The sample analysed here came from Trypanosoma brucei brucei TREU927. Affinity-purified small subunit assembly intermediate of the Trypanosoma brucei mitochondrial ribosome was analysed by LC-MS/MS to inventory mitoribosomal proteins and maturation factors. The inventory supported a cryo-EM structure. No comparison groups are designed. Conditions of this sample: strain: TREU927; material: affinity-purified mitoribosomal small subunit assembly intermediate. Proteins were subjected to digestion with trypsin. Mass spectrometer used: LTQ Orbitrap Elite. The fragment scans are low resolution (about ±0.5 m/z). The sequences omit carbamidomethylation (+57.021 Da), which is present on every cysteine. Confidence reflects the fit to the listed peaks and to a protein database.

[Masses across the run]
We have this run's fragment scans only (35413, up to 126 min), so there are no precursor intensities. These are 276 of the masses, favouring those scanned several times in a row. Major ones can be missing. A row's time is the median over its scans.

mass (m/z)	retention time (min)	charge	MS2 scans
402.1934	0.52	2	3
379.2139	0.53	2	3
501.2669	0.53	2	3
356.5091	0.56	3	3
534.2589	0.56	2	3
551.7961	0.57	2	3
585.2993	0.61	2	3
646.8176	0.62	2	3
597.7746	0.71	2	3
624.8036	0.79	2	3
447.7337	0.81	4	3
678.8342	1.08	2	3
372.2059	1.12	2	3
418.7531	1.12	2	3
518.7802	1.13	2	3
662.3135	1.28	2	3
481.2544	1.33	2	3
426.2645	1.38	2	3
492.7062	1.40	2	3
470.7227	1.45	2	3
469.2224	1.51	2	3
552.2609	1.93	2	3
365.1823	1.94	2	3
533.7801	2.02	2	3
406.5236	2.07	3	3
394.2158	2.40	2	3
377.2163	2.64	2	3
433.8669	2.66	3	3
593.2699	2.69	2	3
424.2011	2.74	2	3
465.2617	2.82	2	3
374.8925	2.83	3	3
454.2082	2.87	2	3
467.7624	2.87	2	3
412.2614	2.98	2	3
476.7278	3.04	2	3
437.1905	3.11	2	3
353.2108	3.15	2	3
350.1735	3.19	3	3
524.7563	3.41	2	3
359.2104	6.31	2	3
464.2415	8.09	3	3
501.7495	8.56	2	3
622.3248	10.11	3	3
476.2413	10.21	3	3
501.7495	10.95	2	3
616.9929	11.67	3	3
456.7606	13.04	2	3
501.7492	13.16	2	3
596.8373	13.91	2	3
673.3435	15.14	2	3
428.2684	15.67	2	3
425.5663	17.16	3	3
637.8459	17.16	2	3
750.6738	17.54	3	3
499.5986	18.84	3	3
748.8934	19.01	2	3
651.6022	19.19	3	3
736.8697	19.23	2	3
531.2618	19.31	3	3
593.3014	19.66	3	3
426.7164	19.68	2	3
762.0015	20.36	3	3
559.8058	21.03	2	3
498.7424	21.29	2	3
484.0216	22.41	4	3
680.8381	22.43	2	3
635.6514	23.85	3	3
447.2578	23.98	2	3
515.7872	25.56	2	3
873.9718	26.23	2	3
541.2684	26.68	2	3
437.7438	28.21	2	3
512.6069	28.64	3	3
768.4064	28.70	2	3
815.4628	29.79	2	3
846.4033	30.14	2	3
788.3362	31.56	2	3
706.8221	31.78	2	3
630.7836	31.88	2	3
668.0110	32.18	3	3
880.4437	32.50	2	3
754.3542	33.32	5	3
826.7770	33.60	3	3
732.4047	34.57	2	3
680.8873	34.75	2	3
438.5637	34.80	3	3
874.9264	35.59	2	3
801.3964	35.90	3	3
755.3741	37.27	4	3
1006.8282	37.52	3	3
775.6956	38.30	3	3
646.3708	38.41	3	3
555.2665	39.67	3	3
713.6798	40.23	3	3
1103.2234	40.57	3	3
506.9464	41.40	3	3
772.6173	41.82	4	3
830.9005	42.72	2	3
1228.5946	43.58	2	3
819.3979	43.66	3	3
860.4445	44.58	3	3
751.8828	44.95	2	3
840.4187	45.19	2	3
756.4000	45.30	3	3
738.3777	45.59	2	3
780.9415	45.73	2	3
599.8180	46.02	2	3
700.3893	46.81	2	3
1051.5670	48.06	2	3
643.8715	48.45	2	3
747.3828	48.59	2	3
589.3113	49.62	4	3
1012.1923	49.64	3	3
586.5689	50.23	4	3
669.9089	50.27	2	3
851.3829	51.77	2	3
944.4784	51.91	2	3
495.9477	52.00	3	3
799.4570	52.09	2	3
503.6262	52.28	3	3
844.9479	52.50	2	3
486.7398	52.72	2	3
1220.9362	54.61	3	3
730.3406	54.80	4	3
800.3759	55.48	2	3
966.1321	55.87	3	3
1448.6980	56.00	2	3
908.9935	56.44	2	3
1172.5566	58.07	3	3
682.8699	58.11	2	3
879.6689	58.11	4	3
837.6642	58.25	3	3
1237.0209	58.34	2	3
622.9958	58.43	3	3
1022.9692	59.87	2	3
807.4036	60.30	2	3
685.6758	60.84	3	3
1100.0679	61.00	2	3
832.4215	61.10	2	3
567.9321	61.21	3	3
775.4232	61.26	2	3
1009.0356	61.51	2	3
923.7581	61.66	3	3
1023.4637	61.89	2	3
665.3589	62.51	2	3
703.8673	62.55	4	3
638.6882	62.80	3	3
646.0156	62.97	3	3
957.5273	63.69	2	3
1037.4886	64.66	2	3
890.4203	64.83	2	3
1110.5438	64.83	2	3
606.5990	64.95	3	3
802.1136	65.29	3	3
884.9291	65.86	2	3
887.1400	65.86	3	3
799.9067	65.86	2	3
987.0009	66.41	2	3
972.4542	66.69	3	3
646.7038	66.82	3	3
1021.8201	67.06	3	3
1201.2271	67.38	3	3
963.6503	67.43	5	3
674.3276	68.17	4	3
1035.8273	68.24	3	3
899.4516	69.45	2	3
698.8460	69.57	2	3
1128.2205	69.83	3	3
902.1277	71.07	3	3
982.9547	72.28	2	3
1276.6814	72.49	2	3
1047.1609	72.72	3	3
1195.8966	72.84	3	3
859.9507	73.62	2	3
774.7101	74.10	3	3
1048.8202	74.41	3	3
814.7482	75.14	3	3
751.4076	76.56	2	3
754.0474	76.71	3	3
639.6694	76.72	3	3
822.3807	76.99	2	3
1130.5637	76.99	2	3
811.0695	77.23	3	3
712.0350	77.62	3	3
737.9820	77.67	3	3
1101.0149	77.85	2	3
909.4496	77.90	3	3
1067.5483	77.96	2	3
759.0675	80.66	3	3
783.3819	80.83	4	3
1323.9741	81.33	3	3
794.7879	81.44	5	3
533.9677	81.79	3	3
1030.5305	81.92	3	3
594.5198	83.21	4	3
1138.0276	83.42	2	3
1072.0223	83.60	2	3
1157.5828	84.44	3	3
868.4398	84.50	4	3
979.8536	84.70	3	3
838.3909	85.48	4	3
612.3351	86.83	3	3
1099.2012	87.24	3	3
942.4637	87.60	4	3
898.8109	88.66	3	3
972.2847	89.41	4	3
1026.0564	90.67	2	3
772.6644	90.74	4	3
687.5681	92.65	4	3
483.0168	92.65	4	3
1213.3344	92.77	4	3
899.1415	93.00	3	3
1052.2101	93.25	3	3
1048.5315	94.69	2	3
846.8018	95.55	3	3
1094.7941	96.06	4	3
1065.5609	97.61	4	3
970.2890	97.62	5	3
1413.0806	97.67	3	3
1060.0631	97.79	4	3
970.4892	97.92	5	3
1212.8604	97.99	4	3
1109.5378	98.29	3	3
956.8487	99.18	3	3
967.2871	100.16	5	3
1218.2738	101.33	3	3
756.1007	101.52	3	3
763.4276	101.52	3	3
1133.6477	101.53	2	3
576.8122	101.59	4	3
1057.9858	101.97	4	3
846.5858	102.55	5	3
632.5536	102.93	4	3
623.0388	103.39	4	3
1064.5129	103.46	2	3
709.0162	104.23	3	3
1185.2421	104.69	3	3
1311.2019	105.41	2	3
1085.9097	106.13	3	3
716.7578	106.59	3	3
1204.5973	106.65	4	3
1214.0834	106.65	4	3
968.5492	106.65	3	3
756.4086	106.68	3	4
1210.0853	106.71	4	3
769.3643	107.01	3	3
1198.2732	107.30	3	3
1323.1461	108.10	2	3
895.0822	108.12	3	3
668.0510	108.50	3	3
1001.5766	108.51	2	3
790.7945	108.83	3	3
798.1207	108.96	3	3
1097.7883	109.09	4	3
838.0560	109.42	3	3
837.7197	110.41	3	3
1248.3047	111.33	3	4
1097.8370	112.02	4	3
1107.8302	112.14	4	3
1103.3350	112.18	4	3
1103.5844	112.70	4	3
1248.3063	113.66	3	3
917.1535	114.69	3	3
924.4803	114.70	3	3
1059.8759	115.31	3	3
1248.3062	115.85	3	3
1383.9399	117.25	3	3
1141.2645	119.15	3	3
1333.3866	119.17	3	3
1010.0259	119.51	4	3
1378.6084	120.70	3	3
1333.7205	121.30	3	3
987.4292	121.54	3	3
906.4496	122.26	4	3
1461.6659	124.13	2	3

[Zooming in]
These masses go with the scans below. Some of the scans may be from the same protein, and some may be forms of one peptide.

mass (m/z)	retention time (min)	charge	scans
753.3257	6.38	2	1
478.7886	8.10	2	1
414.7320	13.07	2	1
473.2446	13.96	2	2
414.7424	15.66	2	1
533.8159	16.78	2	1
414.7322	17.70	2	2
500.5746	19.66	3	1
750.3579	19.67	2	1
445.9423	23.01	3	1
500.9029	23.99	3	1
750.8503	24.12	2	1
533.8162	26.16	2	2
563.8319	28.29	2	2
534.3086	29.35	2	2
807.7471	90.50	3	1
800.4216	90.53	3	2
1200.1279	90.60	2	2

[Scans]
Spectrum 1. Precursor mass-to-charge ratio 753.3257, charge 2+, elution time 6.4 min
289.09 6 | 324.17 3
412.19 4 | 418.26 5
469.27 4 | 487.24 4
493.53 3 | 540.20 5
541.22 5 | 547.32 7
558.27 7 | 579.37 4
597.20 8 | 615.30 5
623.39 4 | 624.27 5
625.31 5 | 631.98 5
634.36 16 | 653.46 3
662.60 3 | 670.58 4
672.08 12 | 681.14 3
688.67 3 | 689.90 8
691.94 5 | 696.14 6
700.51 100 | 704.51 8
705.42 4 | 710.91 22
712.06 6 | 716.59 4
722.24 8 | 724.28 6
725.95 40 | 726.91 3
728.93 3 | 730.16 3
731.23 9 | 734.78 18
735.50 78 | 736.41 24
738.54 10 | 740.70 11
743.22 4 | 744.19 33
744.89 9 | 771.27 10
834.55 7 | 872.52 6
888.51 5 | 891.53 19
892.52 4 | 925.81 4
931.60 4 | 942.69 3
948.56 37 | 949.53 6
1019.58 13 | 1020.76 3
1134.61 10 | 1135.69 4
Likeliest peptide: GGEQDAGGVTSEENR
Estimated probability: 99%
Not ruled out: nothing close
Source protein: ATP-dependent zinc metallopeptidase, putative (Tb10.61.0110, Q387Q0)
Fragment assignments: y3 418.26, b5-H2O 469.27, b5 487.24, b6-H2O 540.20, y4 547.32, b6 558.27, b7 615.30, y12++ 631.98, y5 634.36, y6 735.50, y6 isotope 736.41, parent-H2O++ 744.19, b9 771.27, y7 834.55, b10 872.52, y8 891.53, y8 isotope 892.52, y9 948.56, y9 isotope 949.53, y10 1019.58, y10 isotope 1020.76, y11 1134.61, y11 isotope 1135.69

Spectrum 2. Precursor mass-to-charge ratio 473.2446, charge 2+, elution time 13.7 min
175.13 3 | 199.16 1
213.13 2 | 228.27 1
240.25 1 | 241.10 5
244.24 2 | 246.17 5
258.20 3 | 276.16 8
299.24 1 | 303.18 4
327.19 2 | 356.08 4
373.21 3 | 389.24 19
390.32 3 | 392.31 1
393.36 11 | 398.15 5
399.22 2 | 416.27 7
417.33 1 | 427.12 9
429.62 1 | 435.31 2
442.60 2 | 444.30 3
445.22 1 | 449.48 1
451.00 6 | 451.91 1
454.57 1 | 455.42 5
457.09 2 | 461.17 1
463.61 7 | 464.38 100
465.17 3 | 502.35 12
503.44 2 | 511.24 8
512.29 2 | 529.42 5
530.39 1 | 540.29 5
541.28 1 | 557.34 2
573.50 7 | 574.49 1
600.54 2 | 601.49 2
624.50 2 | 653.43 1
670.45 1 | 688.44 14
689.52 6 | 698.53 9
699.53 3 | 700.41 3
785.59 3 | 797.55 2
Likeliest peptide: CPDALITR
Estimated probability: 99%
Not ruled out: nothing close
Source protein: Large ribosomal subunit protein bL21m (Tb07.5F10.440, Q57UP4)
Fragment assignments: y1 175.13, y2 276.16, b3 373.21, y3 389.24, y3 isotope 390.32, y7++ 393.36, b4-NH3 427.12, b4 444.30, b4 isotope 445.22, parent-H2O++ 464.38, y4 502.35, y4 isotope 503.44, y5 573.50, y5 isotope 574.49, y6 688.44, y6 isotope 689.52, y7 785.59

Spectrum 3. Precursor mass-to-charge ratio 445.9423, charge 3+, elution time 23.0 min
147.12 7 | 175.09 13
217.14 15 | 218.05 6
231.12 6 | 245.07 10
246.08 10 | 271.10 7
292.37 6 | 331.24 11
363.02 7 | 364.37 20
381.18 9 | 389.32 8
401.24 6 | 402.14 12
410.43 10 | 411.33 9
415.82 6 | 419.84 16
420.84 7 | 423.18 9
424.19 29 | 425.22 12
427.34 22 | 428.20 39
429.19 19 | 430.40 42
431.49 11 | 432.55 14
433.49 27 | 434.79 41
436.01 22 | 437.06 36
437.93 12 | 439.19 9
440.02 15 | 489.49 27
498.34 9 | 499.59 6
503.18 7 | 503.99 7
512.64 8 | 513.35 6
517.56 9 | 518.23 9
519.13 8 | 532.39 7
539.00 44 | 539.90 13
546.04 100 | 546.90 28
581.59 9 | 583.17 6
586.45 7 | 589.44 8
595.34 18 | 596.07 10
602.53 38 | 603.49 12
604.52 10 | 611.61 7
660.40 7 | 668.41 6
Likeliest peptide: LRVEIGSHIALK
Estimated probability: 98%
Not ruled out: nothing close
Source protein: Large ribosomal subunit protein bL21m (Tb07.5F10.440, Q57UP4)
Fragment assignments: y1 147.12, y3 331.24, y8++ 419.84, b4 498.34, b10++ 539.00, b11++ 595.34

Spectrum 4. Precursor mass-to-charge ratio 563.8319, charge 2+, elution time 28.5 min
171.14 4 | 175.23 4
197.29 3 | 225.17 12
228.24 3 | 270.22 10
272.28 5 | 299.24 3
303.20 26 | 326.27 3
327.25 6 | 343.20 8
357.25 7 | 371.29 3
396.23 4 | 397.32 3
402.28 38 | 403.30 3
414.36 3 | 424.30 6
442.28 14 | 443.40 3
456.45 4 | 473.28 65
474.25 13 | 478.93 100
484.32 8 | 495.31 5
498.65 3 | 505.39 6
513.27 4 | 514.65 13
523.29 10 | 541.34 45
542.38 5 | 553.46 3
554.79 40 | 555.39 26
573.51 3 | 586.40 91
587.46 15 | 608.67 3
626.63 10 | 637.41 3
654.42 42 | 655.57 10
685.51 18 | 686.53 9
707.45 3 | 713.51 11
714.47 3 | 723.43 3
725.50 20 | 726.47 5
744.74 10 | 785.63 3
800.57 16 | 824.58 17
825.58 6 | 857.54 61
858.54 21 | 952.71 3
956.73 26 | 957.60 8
Likeliest peptide: VAVGDVIAVQR
Estimated probability: 99%
Not ruled out: nothing close
Source protein: Large ribosomal subunit protein bL21m (Tb07.5F10.440, Q57UP4)
Fragment assignments: b2 171.14, y1 175.23, b3 270.22, a4 299.24, y2 303.20, b4 327.25, y3 402.28, y3 isotope 403.30, b5-H2O 424.30, b5 442.28, b5 isotope 443.40, y4 473.28, y4 isotope 474.25, y9++ 478.93, y10++ 514.65, b6-H2O 523.29, b6 541.34, b6 isotope 542.38, parent-H2O++ 554.79, y5 586.40, y5 isotope 587.46, b7 654.42, b7 isotope 655.57, y6 685.51, y6 isotope 686.53, b8-H2O 707.45, b8 725.50, b8 isotope 726.47, y7 800.57, b9 824.58, b9 isotope 825.58, y8 857.54, y8 isotope 858.54, b10 952.71, y9 956.73, y9 isotope 957.60

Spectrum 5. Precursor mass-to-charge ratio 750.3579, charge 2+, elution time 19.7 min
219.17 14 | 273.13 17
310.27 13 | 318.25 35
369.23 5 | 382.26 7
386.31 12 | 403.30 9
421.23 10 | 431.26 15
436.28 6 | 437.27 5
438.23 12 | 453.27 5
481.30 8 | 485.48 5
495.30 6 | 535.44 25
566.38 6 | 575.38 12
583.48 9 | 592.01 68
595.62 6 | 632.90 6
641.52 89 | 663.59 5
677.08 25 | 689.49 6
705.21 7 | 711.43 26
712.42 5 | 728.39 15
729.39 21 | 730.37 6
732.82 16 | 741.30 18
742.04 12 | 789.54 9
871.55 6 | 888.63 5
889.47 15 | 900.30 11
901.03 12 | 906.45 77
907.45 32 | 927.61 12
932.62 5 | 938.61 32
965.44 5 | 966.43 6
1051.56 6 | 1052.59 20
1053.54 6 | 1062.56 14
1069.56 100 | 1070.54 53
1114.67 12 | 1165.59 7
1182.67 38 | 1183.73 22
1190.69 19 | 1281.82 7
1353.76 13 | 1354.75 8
Likeliest peptide: FAVIYCGNHQYK
Estimated probability: 99%
Not ruled out: nothing close
Source protein: Large ribosomal subunit protein bL21m (Tb07.5F10.440, Q57UP4)
Fragment assignments: b2 219.17, y2 310.27, b3 318.25, a4 403.30, y3-NH3 421.23, b4 431.26, y3 438.23, y8++ 535.44, a5 566.38, y4 575.38, y9++ 592.01, y10++ 641.52, y11++ 677.08, y5 689.49, y6-H2O 728.39, y6-NH3 729.39, y6-NH3 isotope 730.37, parent-H2O++ 741.30, y7-NH3 889.47, y7 906.45, y7 isotope 907.45, y8-H2O 1051.56, y8-NH3 1052.59, y8-NH3 isotope 1053.54, b9 1062.56, y8 1069.56, y8 isotope 1070.54, y9-NH3 1165.59, y9 1182.67, y9 isotope 1183.73, b10 1190.69, y10 1281.82, b11 1353.76, b11 isotope 1354.75

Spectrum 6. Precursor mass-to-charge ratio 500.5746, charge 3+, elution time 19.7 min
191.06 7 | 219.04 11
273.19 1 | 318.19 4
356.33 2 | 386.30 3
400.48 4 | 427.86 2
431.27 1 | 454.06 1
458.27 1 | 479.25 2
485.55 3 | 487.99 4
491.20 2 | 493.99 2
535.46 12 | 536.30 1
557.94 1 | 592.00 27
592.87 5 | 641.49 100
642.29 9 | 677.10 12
Same neutral mass as scan 5, at another charge and at about the same time. Shared peaks include that scan's b2, b3, y8++, y9++, y10++ and y11++.
Likeliest peptide: FAVIYCGNHQYK
Estimated probability: 90%
Not ruled out: nothing close
Source protein: Large ribosomal subunit protein bL21m (Tb07.5F10.440, Q57UP4)
Fragment assignments: a2 191.06, b2 219.04, b3 318.19, y8++ 535.46, y9++ 592.00, y10++ 641.49, y11++ 677.10

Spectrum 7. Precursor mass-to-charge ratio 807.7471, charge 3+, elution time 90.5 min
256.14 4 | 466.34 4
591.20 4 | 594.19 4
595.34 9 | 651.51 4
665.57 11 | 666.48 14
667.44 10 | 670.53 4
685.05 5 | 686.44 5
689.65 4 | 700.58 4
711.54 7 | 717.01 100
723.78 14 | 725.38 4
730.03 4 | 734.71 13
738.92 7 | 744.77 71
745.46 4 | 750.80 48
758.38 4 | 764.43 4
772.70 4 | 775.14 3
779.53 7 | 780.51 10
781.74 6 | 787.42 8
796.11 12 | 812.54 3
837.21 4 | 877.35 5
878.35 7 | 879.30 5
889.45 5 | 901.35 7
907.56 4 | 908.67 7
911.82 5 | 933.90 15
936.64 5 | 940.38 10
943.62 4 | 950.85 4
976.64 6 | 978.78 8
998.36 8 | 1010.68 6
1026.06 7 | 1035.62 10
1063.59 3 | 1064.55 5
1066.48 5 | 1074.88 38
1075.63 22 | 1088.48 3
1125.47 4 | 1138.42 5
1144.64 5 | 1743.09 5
Likeliest peptide: ATTPGQLEGVPAELQQLAEAFTK plus a sodium ion in place of a proton (+21.982 Da), site not determined
Estimated probability: 90%
Not ruled out: nothing close
Source protein: Uncharacterized protein (Tb11.03.0475, Q387J1)
Fragment assignments: b3-H2O 256.14, y4 466.34, y5 595.34, b7-H2O 651.51, y6 666.48, b14-H2O++ 685.05, y13++ 723.78, y7 779.53, y8-H2O 889.45, y8 907.56, y17++ 933.90, b10 976.64, b19++ 978.78, y19++ 1026.06, y9 1035.62, y20++ 1074.88, y21++ 1125.47, b22++ 1138.42, b12 1144.64

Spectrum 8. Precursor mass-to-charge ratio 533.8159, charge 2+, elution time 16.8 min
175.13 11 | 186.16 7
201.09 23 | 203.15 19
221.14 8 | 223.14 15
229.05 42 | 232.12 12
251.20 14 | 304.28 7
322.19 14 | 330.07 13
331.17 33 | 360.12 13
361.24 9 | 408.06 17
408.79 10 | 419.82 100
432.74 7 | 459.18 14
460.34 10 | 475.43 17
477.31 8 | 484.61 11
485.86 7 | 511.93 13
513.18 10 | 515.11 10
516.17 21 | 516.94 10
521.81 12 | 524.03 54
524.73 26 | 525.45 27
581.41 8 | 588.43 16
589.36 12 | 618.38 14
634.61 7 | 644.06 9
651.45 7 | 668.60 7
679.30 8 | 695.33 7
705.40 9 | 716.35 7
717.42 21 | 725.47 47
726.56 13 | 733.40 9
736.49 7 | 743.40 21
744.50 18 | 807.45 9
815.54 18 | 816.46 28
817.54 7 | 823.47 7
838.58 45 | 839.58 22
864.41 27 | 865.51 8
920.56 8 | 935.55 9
Relative to scan 3, the neutral mass is about 269.19 Da lighter. The peaks in common include scan 3's y3 and y8++. Moved by the same mass: scan 3's b4 to 229.05 (b2 here).
Likeliest peptide: VEIGSHIALK
Estimated probability: 99%
Not ruled out: nothing close
Source protein: Large ribosomal subunit protein bL21m (Tb07.5F10.440, Q57UP4)
Fragment assignments: a2 201.09, b2 229.05, y3 331.17, y8++ 419.82, parent-H2O++ 524.73, y5 581.41, y6-NH3 651.45, y7 725.47, y7 isotope 726.56, b7 736.49, b8 807.45, y8 838.58, y8 isotope 839.58, b9 920.56

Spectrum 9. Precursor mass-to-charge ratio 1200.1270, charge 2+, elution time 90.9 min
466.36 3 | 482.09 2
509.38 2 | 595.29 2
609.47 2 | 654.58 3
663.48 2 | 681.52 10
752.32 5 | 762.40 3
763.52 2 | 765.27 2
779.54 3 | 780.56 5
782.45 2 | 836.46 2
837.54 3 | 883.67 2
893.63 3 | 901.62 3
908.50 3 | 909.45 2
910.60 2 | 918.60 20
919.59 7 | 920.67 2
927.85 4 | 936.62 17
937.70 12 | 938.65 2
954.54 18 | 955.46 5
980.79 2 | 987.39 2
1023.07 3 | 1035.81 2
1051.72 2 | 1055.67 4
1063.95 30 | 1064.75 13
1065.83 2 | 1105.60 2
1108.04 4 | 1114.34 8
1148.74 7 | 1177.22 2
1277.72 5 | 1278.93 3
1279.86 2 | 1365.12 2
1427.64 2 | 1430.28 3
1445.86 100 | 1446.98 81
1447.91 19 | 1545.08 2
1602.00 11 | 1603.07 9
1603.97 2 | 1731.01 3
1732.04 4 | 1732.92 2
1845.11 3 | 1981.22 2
Against scan 7, the neutral mass is about 21.98 Da lighter. Recurring here: that scan's y4, y5 and y7. Shifted by that mass, divided by the ion's charge: that scan's b10 to 954.54, y20++ to 1063.95, y21++ to 1114.34.
Likeliest peptide: ATTPGQLEGVPAELQQLAEAFTK
Estimated probability: 99%
Not ruled out: nothing close
Source protein: Uncharacterized protein (Tb11.03.0475, Q387J1)
Fragment assignments: y4 466.36, y5 595.29, y7-NH3 762.40, y7-NH3 isotope 763.52, y7 779.54, b8-H2O 780.56, b9-H2O 837.54, b10-H2O 936.62, b10-H2O isotope 937.70, b10 954.54, b10 isotope 955.46, b11 1051.72, y20++ 1063.95, b12-NH3 1105.60, y21++ 1114.34, y10 1148.74, y11 1277.72, y13 1445.86, y13 isotope 1446.98, y15 1602.00, y15 isotope 1603.07, y16 1731.01

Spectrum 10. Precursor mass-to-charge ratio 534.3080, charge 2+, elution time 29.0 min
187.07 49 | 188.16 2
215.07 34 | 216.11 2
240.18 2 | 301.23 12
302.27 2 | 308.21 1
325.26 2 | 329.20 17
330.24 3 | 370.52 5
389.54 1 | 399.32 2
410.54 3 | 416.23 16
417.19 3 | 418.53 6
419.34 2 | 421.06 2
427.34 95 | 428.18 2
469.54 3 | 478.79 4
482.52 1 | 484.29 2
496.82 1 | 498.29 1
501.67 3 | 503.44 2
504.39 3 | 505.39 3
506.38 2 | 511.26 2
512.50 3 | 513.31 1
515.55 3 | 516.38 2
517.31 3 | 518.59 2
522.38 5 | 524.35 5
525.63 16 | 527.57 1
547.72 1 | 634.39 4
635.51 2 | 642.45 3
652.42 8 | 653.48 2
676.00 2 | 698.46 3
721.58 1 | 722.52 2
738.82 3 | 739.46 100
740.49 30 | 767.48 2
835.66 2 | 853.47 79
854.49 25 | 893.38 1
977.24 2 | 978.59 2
Likeliest peptide: TLNPLLN(deam)GPK
Estimated probability: 99%
Not ruled out: nothing close
Source protein: Large ribosomal subunit protein bL21m (Tb07.5F10.440, Q57UP4)
Fragment assignments: a2 187.07, b2 215.07, y3 or a3 301.23, b3 329.20, y4 416.23, y4 isotope 417.19, y8++ 427.34, b5-NH3 522.38, parent-H2O++ 525.63, b6-H2O 634.39, y6 642.45, b6 652.42, b6 isotope 653.48, y7 739.46, y7 isotope 740.49, b7 767.48, y8 853.47, y8 isotope 854.49

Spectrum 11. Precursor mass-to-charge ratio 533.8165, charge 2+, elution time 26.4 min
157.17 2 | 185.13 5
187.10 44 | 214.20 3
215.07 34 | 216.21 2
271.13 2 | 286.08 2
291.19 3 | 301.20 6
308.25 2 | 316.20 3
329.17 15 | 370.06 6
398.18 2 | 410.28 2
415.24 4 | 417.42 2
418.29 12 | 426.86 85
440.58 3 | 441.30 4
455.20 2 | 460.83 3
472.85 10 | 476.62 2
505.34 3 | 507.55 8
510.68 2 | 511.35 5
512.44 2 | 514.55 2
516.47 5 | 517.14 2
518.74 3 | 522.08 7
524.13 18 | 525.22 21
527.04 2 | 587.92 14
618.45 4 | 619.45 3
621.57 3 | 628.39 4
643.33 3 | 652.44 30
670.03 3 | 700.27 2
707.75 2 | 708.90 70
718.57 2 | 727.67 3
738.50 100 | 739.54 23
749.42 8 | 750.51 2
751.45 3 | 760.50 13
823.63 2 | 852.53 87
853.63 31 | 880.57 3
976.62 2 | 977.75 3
Against scan 10, this peptide measures about 0.98 Da lighter. Shared peaks include scan 10's b2, b3, b6 and y8++.
Likeliest peptide: TLNPLLNGPK
Estimated probability: 98%
Not ruled out: nothing close
Source protein: Large ribosomal subunit protein bL21m (Tb07.5F10.440, Q57UP4)
Fragment assignments: a2 187.10, b2 215.07, b3 329.17, y4 415.24, y8++ 426.86, b6 652.44, y7 738.50, y7 isotope 739.54, b7-NH3 749.42, b7-NH3 isotope 750.51, y8 852.53, y8 isotope 853.63

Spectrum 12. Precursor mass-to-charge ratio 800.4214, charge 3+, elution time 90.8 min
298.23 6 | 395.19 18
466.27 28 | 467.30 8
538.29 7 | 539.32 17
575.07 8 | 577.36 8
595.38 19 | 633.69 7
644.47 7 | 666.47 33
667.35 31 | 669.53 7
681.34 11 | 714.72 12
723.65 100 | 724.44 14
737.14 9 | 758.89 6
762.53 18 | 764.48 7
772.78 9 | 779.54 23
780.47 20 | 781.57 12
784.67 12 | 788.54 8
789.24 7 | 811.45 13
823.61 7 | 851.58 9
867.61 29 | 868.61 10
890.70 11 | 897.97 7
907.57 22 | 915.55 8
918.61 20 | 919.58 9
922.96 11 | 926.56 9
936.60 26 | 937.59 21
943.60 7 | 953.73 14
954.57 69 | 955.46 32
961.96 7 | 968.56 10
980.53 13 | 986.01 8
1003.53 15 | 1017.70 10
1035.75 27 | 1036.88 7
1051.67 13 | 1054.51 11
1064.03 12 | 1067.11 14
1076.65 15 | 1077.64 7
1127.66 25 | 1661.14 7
The same neutral mass as scan 9, at another charge and at about the same time. Recurring here: scan 9's b10, b11, y4, y5, y7 and y20++.
Likeliest peptide: ATTPGQLEGVPAELQQLAEAFTK
Estimated probability: 99%
Not ruled out: nothing close
Source protein: Uncharacterized protein (Tb11.03.0475, Q387J1)
Fragment assignments: y5++ 298.23, y3 395.19, y4 466.27, y4 isotope 467.30, b6-H2O 538.29, b6-NH3 539.32, y10++ 575.07, y5-H2O 577.36, y5 595.38, y6 666.47, b7 669.53, y13++ 723.65, y7-NH3 762.53, y7 779.54, b17++ 867.61, y8 907.57, y17++ 922.96, a10 926.56, b10-H2O 936.60, b10 954.57, b10 isotope 955.46, y9-H2O 1017.70, y9 1035.75, y9 isotope 1036.88, b11 1051.67, y20++ 1064.03, b21++ 1076.65

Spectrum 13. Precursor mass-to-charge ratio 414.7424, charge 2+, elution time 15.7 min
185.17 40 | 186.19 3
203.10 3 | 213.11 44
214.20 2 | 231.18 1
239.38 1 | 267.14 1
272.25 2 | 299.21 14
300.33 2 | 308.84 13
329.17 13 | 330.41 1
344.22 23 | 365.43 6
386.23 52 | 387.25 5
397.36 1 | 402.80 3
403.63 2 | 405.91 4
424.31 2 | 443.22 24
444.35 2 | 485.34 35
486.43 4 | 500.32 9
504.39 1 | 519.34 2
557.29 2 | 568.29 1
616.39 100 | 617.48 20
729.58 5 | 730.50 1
Likeliest peptide: VLMVGGPR
Estimated probability: 99%
Not ruled out: nothing close
Source protein: Large ribosomal subunit protein bL21m (Tb07.5F10.440, Q57UP4)
Fragment assignments: a2 185.17, b2 213.11, y2 272.25, y6++ 308.84, y3 329.17, b3 344.22, y7++ 365.43, y4 386.23, y4 isotope 387.25, parent-H2O++ 405.91, b4 443.22, b4 isotope 444.35, y5 485.34, y5 isotope 486.43, b5 500.32, b6 557.29, y6 616.39, y6 isotope 617.48

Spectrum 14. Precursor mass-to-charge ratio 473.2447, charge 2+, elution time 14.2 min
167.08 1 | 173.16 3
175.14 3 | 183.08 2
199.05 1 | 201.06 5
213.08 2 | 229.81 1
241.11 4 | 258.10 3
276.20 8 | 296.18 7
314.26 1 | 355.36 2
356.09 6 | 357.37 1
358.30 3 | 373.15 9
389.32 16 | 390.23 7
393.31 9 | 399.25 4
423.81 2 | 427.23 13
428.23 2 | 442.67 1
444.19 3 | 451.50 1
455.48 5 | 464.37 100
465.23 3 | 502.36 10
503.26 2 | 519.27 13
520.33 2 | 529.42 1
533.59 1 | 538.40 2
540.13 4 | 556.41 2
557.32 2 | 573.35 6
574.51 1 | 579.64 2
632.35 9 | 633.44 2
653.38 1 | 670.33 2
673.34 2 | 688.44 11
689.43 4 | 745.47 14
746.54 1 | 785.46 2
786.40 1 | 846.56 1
The same precursor as scan 2. Shared peaks include that scan's b4, y1, y2, y3, y4, y5, y6 and y7++.
Likeliest peptide: CPDALITR
Estimated probability: 99%
Not ruled out: nothing close
Source protein: Large ribosomal subunit protein bL21m (Tb07.5F10.440, Q57UP4)
Fragment assignments: y1 175.14, b2-NH3 241.11, b2 258.10, y2 276.20, b3-NH3 356.09, b3 373.15, y3 389.32, y7++ 393.31, b4 444.19, parent-H2O++ 464.37, y4 502.36, y4 isotope 503.26, b5 557.32, y5 573.35, y5 isotope 574.51, y6 688.44, y6 isotope 689.43

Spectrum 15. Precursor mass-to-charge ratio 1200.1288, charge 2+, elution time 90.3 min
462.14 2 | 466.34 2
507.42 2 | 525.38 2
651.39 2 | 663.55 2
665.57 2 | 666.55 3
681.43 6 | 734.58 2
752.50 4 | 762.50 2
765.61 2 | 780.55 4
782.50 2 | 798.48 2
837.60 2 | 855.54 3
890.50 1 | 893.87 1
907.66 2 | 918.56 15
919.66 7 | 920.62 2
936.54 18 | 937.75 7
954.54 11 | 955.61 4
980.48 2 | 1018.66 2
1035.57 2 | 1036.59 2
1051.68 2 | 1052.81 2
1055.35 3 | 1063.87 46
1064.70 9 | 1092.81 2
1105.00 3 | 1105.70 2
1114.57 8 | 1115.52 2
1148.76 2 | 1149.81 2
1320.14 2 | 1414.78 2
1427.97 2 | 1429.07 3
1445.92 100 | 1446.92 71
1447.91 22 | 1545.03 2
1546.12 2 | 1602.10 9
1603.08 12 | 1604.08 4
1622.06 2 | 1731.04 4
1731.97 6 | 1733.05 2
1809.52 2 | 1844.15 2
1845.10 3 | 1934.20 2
The same neutral mass as scan 12, in a different charge state and at about the same time. The peaks in common include scan 12's b10, b11, y4, y6, y8, y9 and y20++.
Likeliest peptide: ATTPGQLEGVPAELQQLAEAFTK
Estimated probability: 99%
Not ruled out: nothing close
Source protein: Uncharacterized protein (Tb11.03.0475, Q387J1)
Fragment assignments: y4 466.34, y6 666.55, b8-H2O 780.55, b9 855.54, y8 907.66, b10-H2O 936.54, b10 954.54, b10 isotope 955.61, y9-NH3 1018.66, y9 1035.57, y9 isotope 1036.59, b11 1051.68, b11 isotope 1052.81, y20++ 1063.87, y10 1148.76, y13 1445.92, y13 isotope 1446.92, y14 1545.03, y14 isotope 1546.12, y15 1602.10, b16-H2O 1603.08, y16 1731.04, b19 1934.20

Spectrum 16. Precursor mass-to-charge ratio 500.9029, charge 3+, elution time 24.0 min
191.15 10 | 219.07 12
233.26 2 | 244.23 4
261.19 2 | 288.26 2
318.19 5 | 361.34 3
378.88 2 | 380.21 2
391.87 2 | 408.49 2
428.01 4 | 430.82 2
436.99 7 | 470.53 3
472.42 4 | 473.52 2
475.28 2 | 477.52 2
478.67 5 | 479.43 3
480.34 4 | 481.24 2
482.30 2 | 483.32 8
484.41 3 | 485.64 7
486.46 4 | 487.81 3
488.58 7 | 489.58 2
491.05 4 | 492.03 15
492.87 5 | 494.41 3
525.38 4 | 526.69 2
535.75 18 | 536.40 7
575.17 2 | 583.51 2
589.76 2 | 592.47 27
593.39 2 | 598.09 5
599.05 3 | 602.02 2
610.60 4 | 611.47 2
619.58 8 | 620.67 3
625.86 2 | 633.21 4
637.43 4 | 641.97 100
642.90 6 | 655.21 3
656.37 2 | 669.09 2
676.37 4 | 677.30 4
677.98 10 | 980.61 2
Relative to scan 6, the neutral mass is about 0.98 Da heavier. Shared peaks include scan 6's b2, b3, y8++, y9++, y10++ and y11++.
Likeliest peptide: FAVIYCGN(deam)HQYK
Estimated probability: 95%
Not ruled out: nothing close
Source protein: Large ribosomal subunit protein bL21m (Tb07.5F10.440, Q57UP4)
Fragment assignments: a2 191.15, b2 219.07, b3 318.19, y8++ 535.75, y9++ 592.47, y10++ 641.97, y11++ 677.30, b11++ 677.98

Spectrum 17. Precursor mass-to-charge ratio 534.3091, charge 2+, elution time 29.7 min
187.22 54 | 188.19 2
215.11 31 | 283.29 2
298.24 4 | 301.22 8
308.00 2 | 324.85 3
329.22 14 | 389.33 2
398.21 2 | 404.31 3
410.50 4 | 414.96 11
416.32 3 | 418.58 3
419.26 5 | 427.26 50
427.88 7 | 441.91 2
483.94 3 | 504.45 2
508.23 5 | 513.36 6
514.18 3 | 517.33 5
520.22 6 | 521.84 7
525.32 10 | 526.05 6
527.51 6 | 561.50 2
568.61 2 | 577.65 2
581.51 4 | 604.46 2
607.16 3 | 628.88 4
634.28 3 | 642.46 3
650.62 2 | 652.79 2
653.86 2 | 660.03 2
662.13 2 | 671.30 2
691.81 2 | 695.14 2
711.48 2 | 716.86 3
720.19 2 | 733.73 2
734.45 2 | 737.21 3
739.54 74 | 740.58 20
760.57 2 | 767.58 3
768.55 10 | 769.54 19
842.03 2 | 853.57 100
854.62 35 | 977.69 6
Same precursor as scan 10. Recurring here: that scan's b2, b3, b7, y4, y6, y7, y8 and y8++.
Likeliest peptide: TLNPLLN(deam)GPK
Estimated probability: 98%
Not ruled out: nothing close
Source protein: Large ribosomal subunit protein bL21m (Tb07.5F10.440, Q57UP4)
Fragment assignments: a2 187.22, b2 215.11, y3-H2O 283.29, y3 or a3 301.22, b3 329.22, y4 416.32, y8++ 427.26, parent-H2O++ 525.32, y6 642.46, y7 739.54, y7 isotope 740.58, b7 767.58, y8 853.57, y8 isotope 854.62

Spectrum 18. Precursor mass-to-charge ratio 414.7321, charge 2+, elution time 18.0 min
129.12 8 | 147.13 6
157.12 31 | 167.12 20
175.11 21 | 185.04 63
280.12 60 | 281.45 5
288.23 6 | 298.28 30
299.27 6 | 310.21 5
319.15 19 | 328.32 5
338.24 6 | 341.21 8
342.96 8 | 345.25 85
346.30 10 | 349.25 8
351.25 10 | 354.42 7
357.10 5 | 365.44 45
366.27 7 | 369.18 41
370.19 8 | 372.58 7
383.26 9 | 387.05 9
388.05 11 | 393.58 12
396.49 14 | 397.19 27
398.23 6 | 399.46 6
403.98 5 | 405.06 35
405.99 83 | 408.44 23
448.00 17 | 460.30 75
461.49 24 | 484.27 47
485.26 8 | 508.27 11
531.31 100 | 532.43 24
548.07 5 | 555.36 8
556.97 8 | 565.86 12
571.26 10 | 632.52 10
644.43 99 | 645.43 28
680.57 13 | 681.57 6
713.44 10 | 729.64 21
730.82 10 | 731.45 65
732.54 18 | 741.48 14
Likeliest peptide: PSLAN(deam)GLR
Estimated probability: 99%
Not ruled out: nothing close
Source protein: Large ribosomal subunit protein bL21m (Tb07.5F10.440, Q57UP4)
Fragment assignments: a2 157.12, b2-H2O 167.12, y1 175.11, b2 185.04, b3-H2O 280.12, y2 288.23, b3 298.28, y3-NH3 328.32, a4 341.21, y3 345.25, b4-H2O 351.25, b4 369.18, b4 isotope 370.19, parent-H2O++ 405.99, y4 460.30, y4 isotope 461.49, b5 484.27, b5 isotope 485.26, y5 531.31, y5 isotope 532.43, y6 644.43, y6 isotope 645.43, y7-H2O 713.44, y7 731.45, y7 isotope 732.54

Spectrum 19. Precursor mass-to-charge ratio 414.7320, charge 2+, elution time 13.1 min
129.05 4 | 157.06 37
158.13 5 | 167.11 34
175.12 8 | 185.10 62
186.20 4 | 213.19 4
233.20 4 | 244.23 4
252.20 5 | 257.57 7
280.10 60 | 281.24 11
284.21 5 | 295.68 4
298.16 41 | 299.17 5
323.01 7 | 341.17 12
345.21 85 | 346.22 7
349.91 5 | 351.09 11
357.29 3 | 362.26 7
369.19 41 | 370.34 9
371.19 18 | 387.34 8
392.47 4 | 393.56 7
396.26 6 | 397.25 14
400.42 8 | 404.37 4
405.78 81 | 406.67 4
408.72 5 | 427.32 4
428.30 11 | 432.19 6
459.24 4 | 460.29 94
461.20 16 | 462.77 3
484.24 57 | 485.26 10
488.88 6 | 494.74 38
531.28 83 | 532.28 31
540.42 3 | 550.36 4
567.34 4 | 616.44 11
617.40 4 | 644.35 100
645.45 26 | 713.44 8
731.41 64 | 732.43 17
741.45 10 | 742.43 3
The same precursor as scan 18, but 5 min earlier. Recurring here: scan 18's b4, b5, y1, y3, y4, y5, y6 and y7.
Likeliest peptide: PSLAN(deam)GLR
Estimated probability: 99%
Not ruled out: nothing close
Source protein: Large ribosomal subunit protein bL21m (Tb07.5F10.440, Q57UP4)
Fragment assignments: a2 157.06, b2-H2O 167.11, y1 175.12, b2 185.10, b3-H2O 280.10, b3 298.16, a4 341.17, y3 345.21, b4 369.19, b4 isotope 370.34, parent-H2O++ 405.78, y4 460.29, y4 isotope 461.20, b5 484.24, b5 isotope 485.26, y5 531.28, y5 isotope 532.28, y6 644.35, y6 isotope 645.45, y7-H2O 713.44, y7 731.41, y7 isotope 732.43

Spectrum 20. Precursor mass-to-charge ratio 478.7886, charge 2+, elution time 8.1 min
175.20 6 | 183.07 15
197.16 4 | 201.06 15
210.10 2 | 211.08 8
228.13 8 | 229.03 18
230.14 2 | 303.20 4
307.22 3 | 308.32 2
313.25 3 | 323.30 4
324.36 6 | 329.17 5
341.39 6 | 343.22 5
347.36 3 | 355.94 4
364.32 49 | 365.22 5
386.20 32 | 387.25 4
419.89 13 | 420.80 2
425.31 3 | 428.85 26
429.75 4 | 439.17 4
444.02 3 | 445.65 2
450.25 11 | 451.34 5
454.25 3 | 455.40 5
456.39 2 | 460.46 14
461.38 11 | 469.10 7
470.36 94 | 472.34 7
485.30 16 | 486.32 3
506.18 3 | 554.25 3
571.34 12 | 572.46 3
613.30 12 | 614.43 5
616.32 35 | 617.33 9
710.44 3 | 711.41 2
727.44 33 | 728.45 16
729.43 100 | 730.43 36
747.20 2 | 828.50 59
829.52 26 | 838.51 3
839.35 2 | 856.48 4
Relative to scan 13, the neutral mass is about 128.09 Da heavier. The peaks in common include that scan's y3, y4, y5 and y6. Shifted by that mass: scan 13's b2 to 341.39 (b3 here), b3 to 472.34 (b4 here), b4 to 571.34 (b5 here).
Likeliest peptide: KVLMVGGPR
Estimated probability: 99%
Not ruled out: nothing close
Source protein: Large ribosomal subunit protein bL21m (Tb07.5F10.440, Q57UP4)
Fragment assignments: y1 175.20, b2-H2O 210.10, b2-NH3 211.08, b2 228.13, a3 313.25, b3-H2O 323.30, b3-NH3 324.36, y3 329.17, b3 341.39, y4 386.20, y4 isotope 387.25, b4-H2O 454.25, b4 472.34, y5 485.30, y5 isotope 486.32, b5-NH3 554.25, b5 571.34, b5 isotope 572.46, y6 616.32, y6 isotope 617.33, y7 729.43, y7 isotope 730.43, y8 828.50, y8 isotope 829.52

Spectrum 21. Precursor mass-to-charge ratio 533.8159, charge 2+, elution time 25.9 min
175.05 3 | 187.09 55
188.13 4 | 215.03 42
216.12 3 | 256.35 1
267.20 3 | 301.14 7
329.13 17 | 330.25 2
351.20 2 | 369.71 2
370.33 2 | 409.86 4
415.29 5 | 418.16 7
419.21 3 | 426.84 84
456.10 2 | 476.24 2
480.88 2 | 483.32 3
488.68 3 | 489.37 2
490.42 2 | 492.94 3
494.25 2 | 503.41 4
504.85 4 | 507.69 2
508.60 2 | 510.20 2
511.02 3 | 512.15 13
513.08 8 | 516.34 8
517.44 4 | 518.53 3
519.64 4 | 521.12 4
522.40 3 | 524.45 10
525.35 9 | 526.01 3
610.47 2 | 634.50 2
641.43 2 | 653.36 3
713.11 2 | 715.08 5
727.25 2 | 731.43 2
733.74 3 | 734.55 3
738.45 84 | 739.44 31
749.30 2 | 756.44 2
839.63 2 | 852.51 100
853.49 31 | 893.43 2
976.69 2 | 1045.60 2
The same precursor as scan 11. Shared peaks include scan 11's b2, b3, y4, y7, y8 and y8++.
Likeliest peptide: TLNPLLNGPK
Estimated probability: 99%
Not ruled out: nothing close
Source protein: Large ribosomal subunit protein bL21m (Tb07.5F10.440, Q57UP4)
Fragment assignments: a2 187.09, b2 215.03, b3 329.13, y4 415.29, y8++ 426.84, y9++ 483.32, b5-NH3 522.40, parent-H2O++ 524.45, y7 738.45, y7 isotope 739.44, y8 852.51, y8 isotope 853.49

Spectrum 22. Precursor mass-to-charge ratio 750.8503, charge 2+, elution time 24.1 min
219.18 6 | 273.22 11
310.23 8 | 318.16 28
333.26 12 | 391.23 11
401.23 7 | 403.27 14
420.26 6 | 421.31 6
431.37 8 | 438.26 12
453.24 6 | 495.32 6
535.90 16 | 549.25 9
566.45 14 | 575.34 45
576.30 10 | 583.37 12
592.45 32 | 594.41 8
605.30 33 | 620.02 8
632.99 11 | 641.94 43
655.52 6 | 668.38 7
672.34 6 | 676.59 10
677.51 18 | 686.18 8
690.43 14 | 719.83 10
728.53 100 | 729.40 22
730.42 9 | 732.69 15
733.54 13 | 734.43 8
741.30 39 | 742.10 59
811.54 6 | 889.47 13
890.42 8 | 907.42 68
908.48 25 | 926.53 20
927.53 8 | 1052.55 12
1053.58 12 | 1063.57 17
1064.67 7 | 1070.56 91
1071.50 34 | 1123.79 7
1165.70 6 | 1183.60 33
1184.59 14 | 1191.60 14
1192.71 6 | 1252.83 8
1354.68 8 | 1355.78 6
The same neutral mass as scan 16, at another charge and at about the same time. The peaks in common include scan 16's b2, b3, y8++, y9++, y10++ and y11++.
Likeliest peptide: FAVIYCGN(deam)HQYK
Estimated probability: 99%
Not ruled out: nothing close
Source protein: Large ribosomal subunit protein bL21m (Tb07.5F10.440, Q57UP4)
Fragment assignments: b2 219.18, y2 310.23, b3 318.16, a4 403.27, y3-H2O 420.26, y3-NH3 421.31, b4 431.37, y3 438.26, y8++ 535.90, a5 566.45, y4 575.34, y9++ 592.45, b5 594.41, y10++ 641.94, y5-H2O 672.34, y11++ 677.51, y5 690.43, parent-H2O++ 742.10, b7 811.54, y7-H2O 889.47, y7 907.42, b8 926.53, b8 isotope 927.53, b9 1063.57, b9 isotope 1064.67, y8 1070.56, y8 isotope 1071.50, y9 1183.60, y9 isotope 1184.59, b10 1191.60, b10 isotope 1192.71, b11 1354.68, b11 isotope 1355.78

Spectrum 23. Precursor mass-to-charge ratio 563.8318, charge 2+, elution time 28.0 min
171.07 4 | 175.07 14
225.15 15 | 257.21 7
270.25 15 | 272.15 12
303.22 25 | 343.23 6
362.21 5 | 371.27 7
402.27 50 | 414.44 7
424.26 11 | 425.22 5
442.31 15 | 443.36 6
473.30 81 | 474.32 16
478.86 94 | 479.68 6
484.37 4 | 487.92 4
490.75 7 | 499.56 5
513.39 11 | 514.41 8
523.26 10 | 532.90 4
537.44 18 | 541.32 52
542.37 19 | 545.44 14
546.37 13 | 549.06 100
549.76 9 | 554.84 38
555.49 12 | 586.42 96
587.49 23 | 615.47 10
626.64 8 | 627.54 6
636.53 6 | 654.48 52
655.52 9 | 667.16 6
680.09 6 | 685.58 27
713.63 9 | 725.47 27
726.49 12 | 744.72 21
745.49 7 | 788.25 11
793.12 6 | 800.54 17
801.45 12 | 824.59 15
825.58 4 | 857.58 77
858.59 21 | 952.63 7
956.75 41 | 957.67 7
The same precursor as scan 4. Recurring here: that scan's y3, y4, y5, y6, y7, y8, y9 and y9++.
Likeliest peptide: VAVGDVIAVQR
Estimated probability: 99%
Not ruled out: nothing close
Source protein: Large ribosomal subunit protein bL21m (Tb07.5F10.440, Q57UP4)
Fragment assignments: b2 171.07, y1 175.07, b3 270.25, y2 303.22, y6++ 343.23, y3 402.27, b5-H2O 424.26, b5 442.31, b5 isotope 443.36, y4 473.30, y4 isotope 474.32, y9++ 478.86, a6 513.39, b6-H2O 523.26, b6 541.32, b6 isotope 542.37, parent-H2O++ 554.84, y5 586.42, y5 isotope 587.49, b7-H2O 636.53, b7 654.48, b7 isotope 655.52, y6 685.58, b8 725.47, b8 isotope 726.49, y7 800.54, b9 824.59, b9 isotope 825.58, y8 857.58, y8 isotope 858.59, b10 952.63, y9 956.75, y9 isotope 957.67

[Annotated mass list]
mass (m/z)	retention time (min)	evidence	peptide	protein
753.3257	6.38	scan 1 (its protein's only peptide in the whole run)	GGEQDAGGVTSEENR	ATP-dependent zinc metallopeptidase, putative (Q387Q0) (rests on one peptide)
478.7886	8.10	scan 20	KVLMVGGPR	Tb07.5F10.440
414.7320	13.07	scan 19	PSLAN(deam)GLR	Tb07.5F10.440
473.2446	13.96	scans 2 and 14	CPDALITR	Tb07.5F10.440
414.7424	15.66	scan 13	VLMVGGPR	Tb07.5F10.440
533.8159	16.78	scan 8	VEIGSHIALK	Tb07.5F10.440
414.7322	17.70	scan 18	PSLAN(deam)GLR	Tb07.5F10.440
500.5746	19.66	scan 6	FAVIYCGNHQYK	Tb07.5F10.440
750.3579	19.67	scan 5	FAVIYCGNHQYK	Tb07.5F10.440
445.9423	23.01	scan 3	LRVEIGSHIALK	Tb07.5F10.440
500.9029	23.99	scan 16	FAVIYCGN(deam)HQYK	Tb07.5F10.440
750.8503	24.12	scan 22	FAVIYCGN(deam)HQYK	Tb07.5F10.440
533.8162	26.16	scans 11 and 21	TLNPLLNGPK	Tb07.5F10.440
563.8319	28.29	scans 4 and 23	VAVGDVIAVQR	Tb07.5F10.440
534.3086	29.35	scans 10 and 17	TLNPLLN(deam)GPK	Tb07.5F10.440
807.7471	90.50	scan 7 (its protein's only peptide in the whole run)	ATTPGQLEGVPAELQQLAEAFTK and a sodium ion in place of a proton (+21.982 Da), position not fixed by the fragments	Uncharacterized protein (Q387J1) (rests on one peptide)
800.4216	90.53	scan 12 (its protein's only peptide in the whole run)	ATTPGQLEGVPAELQQLAEAFTK	Uncharacterized protein (Q387J1) (rests on one peptide)
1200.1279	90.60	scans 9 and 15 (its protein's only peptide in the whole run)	ATTPGQLEGVPAELQQLAEAFTK	Uncharacterized protein (Q387J1) (rests on one peptide)

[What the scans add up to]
- Scans 2, 3, 4, 5, 6, 8, 10, 11, 13, 14, 16, 17, 18, 19, 20, 21, 22 and 23: 9 peptides of Large ribosomal subunit protein bL21m (Tb07.5F10.440, Q57UP4). These scans cover residues 2-71 of its 188 residues.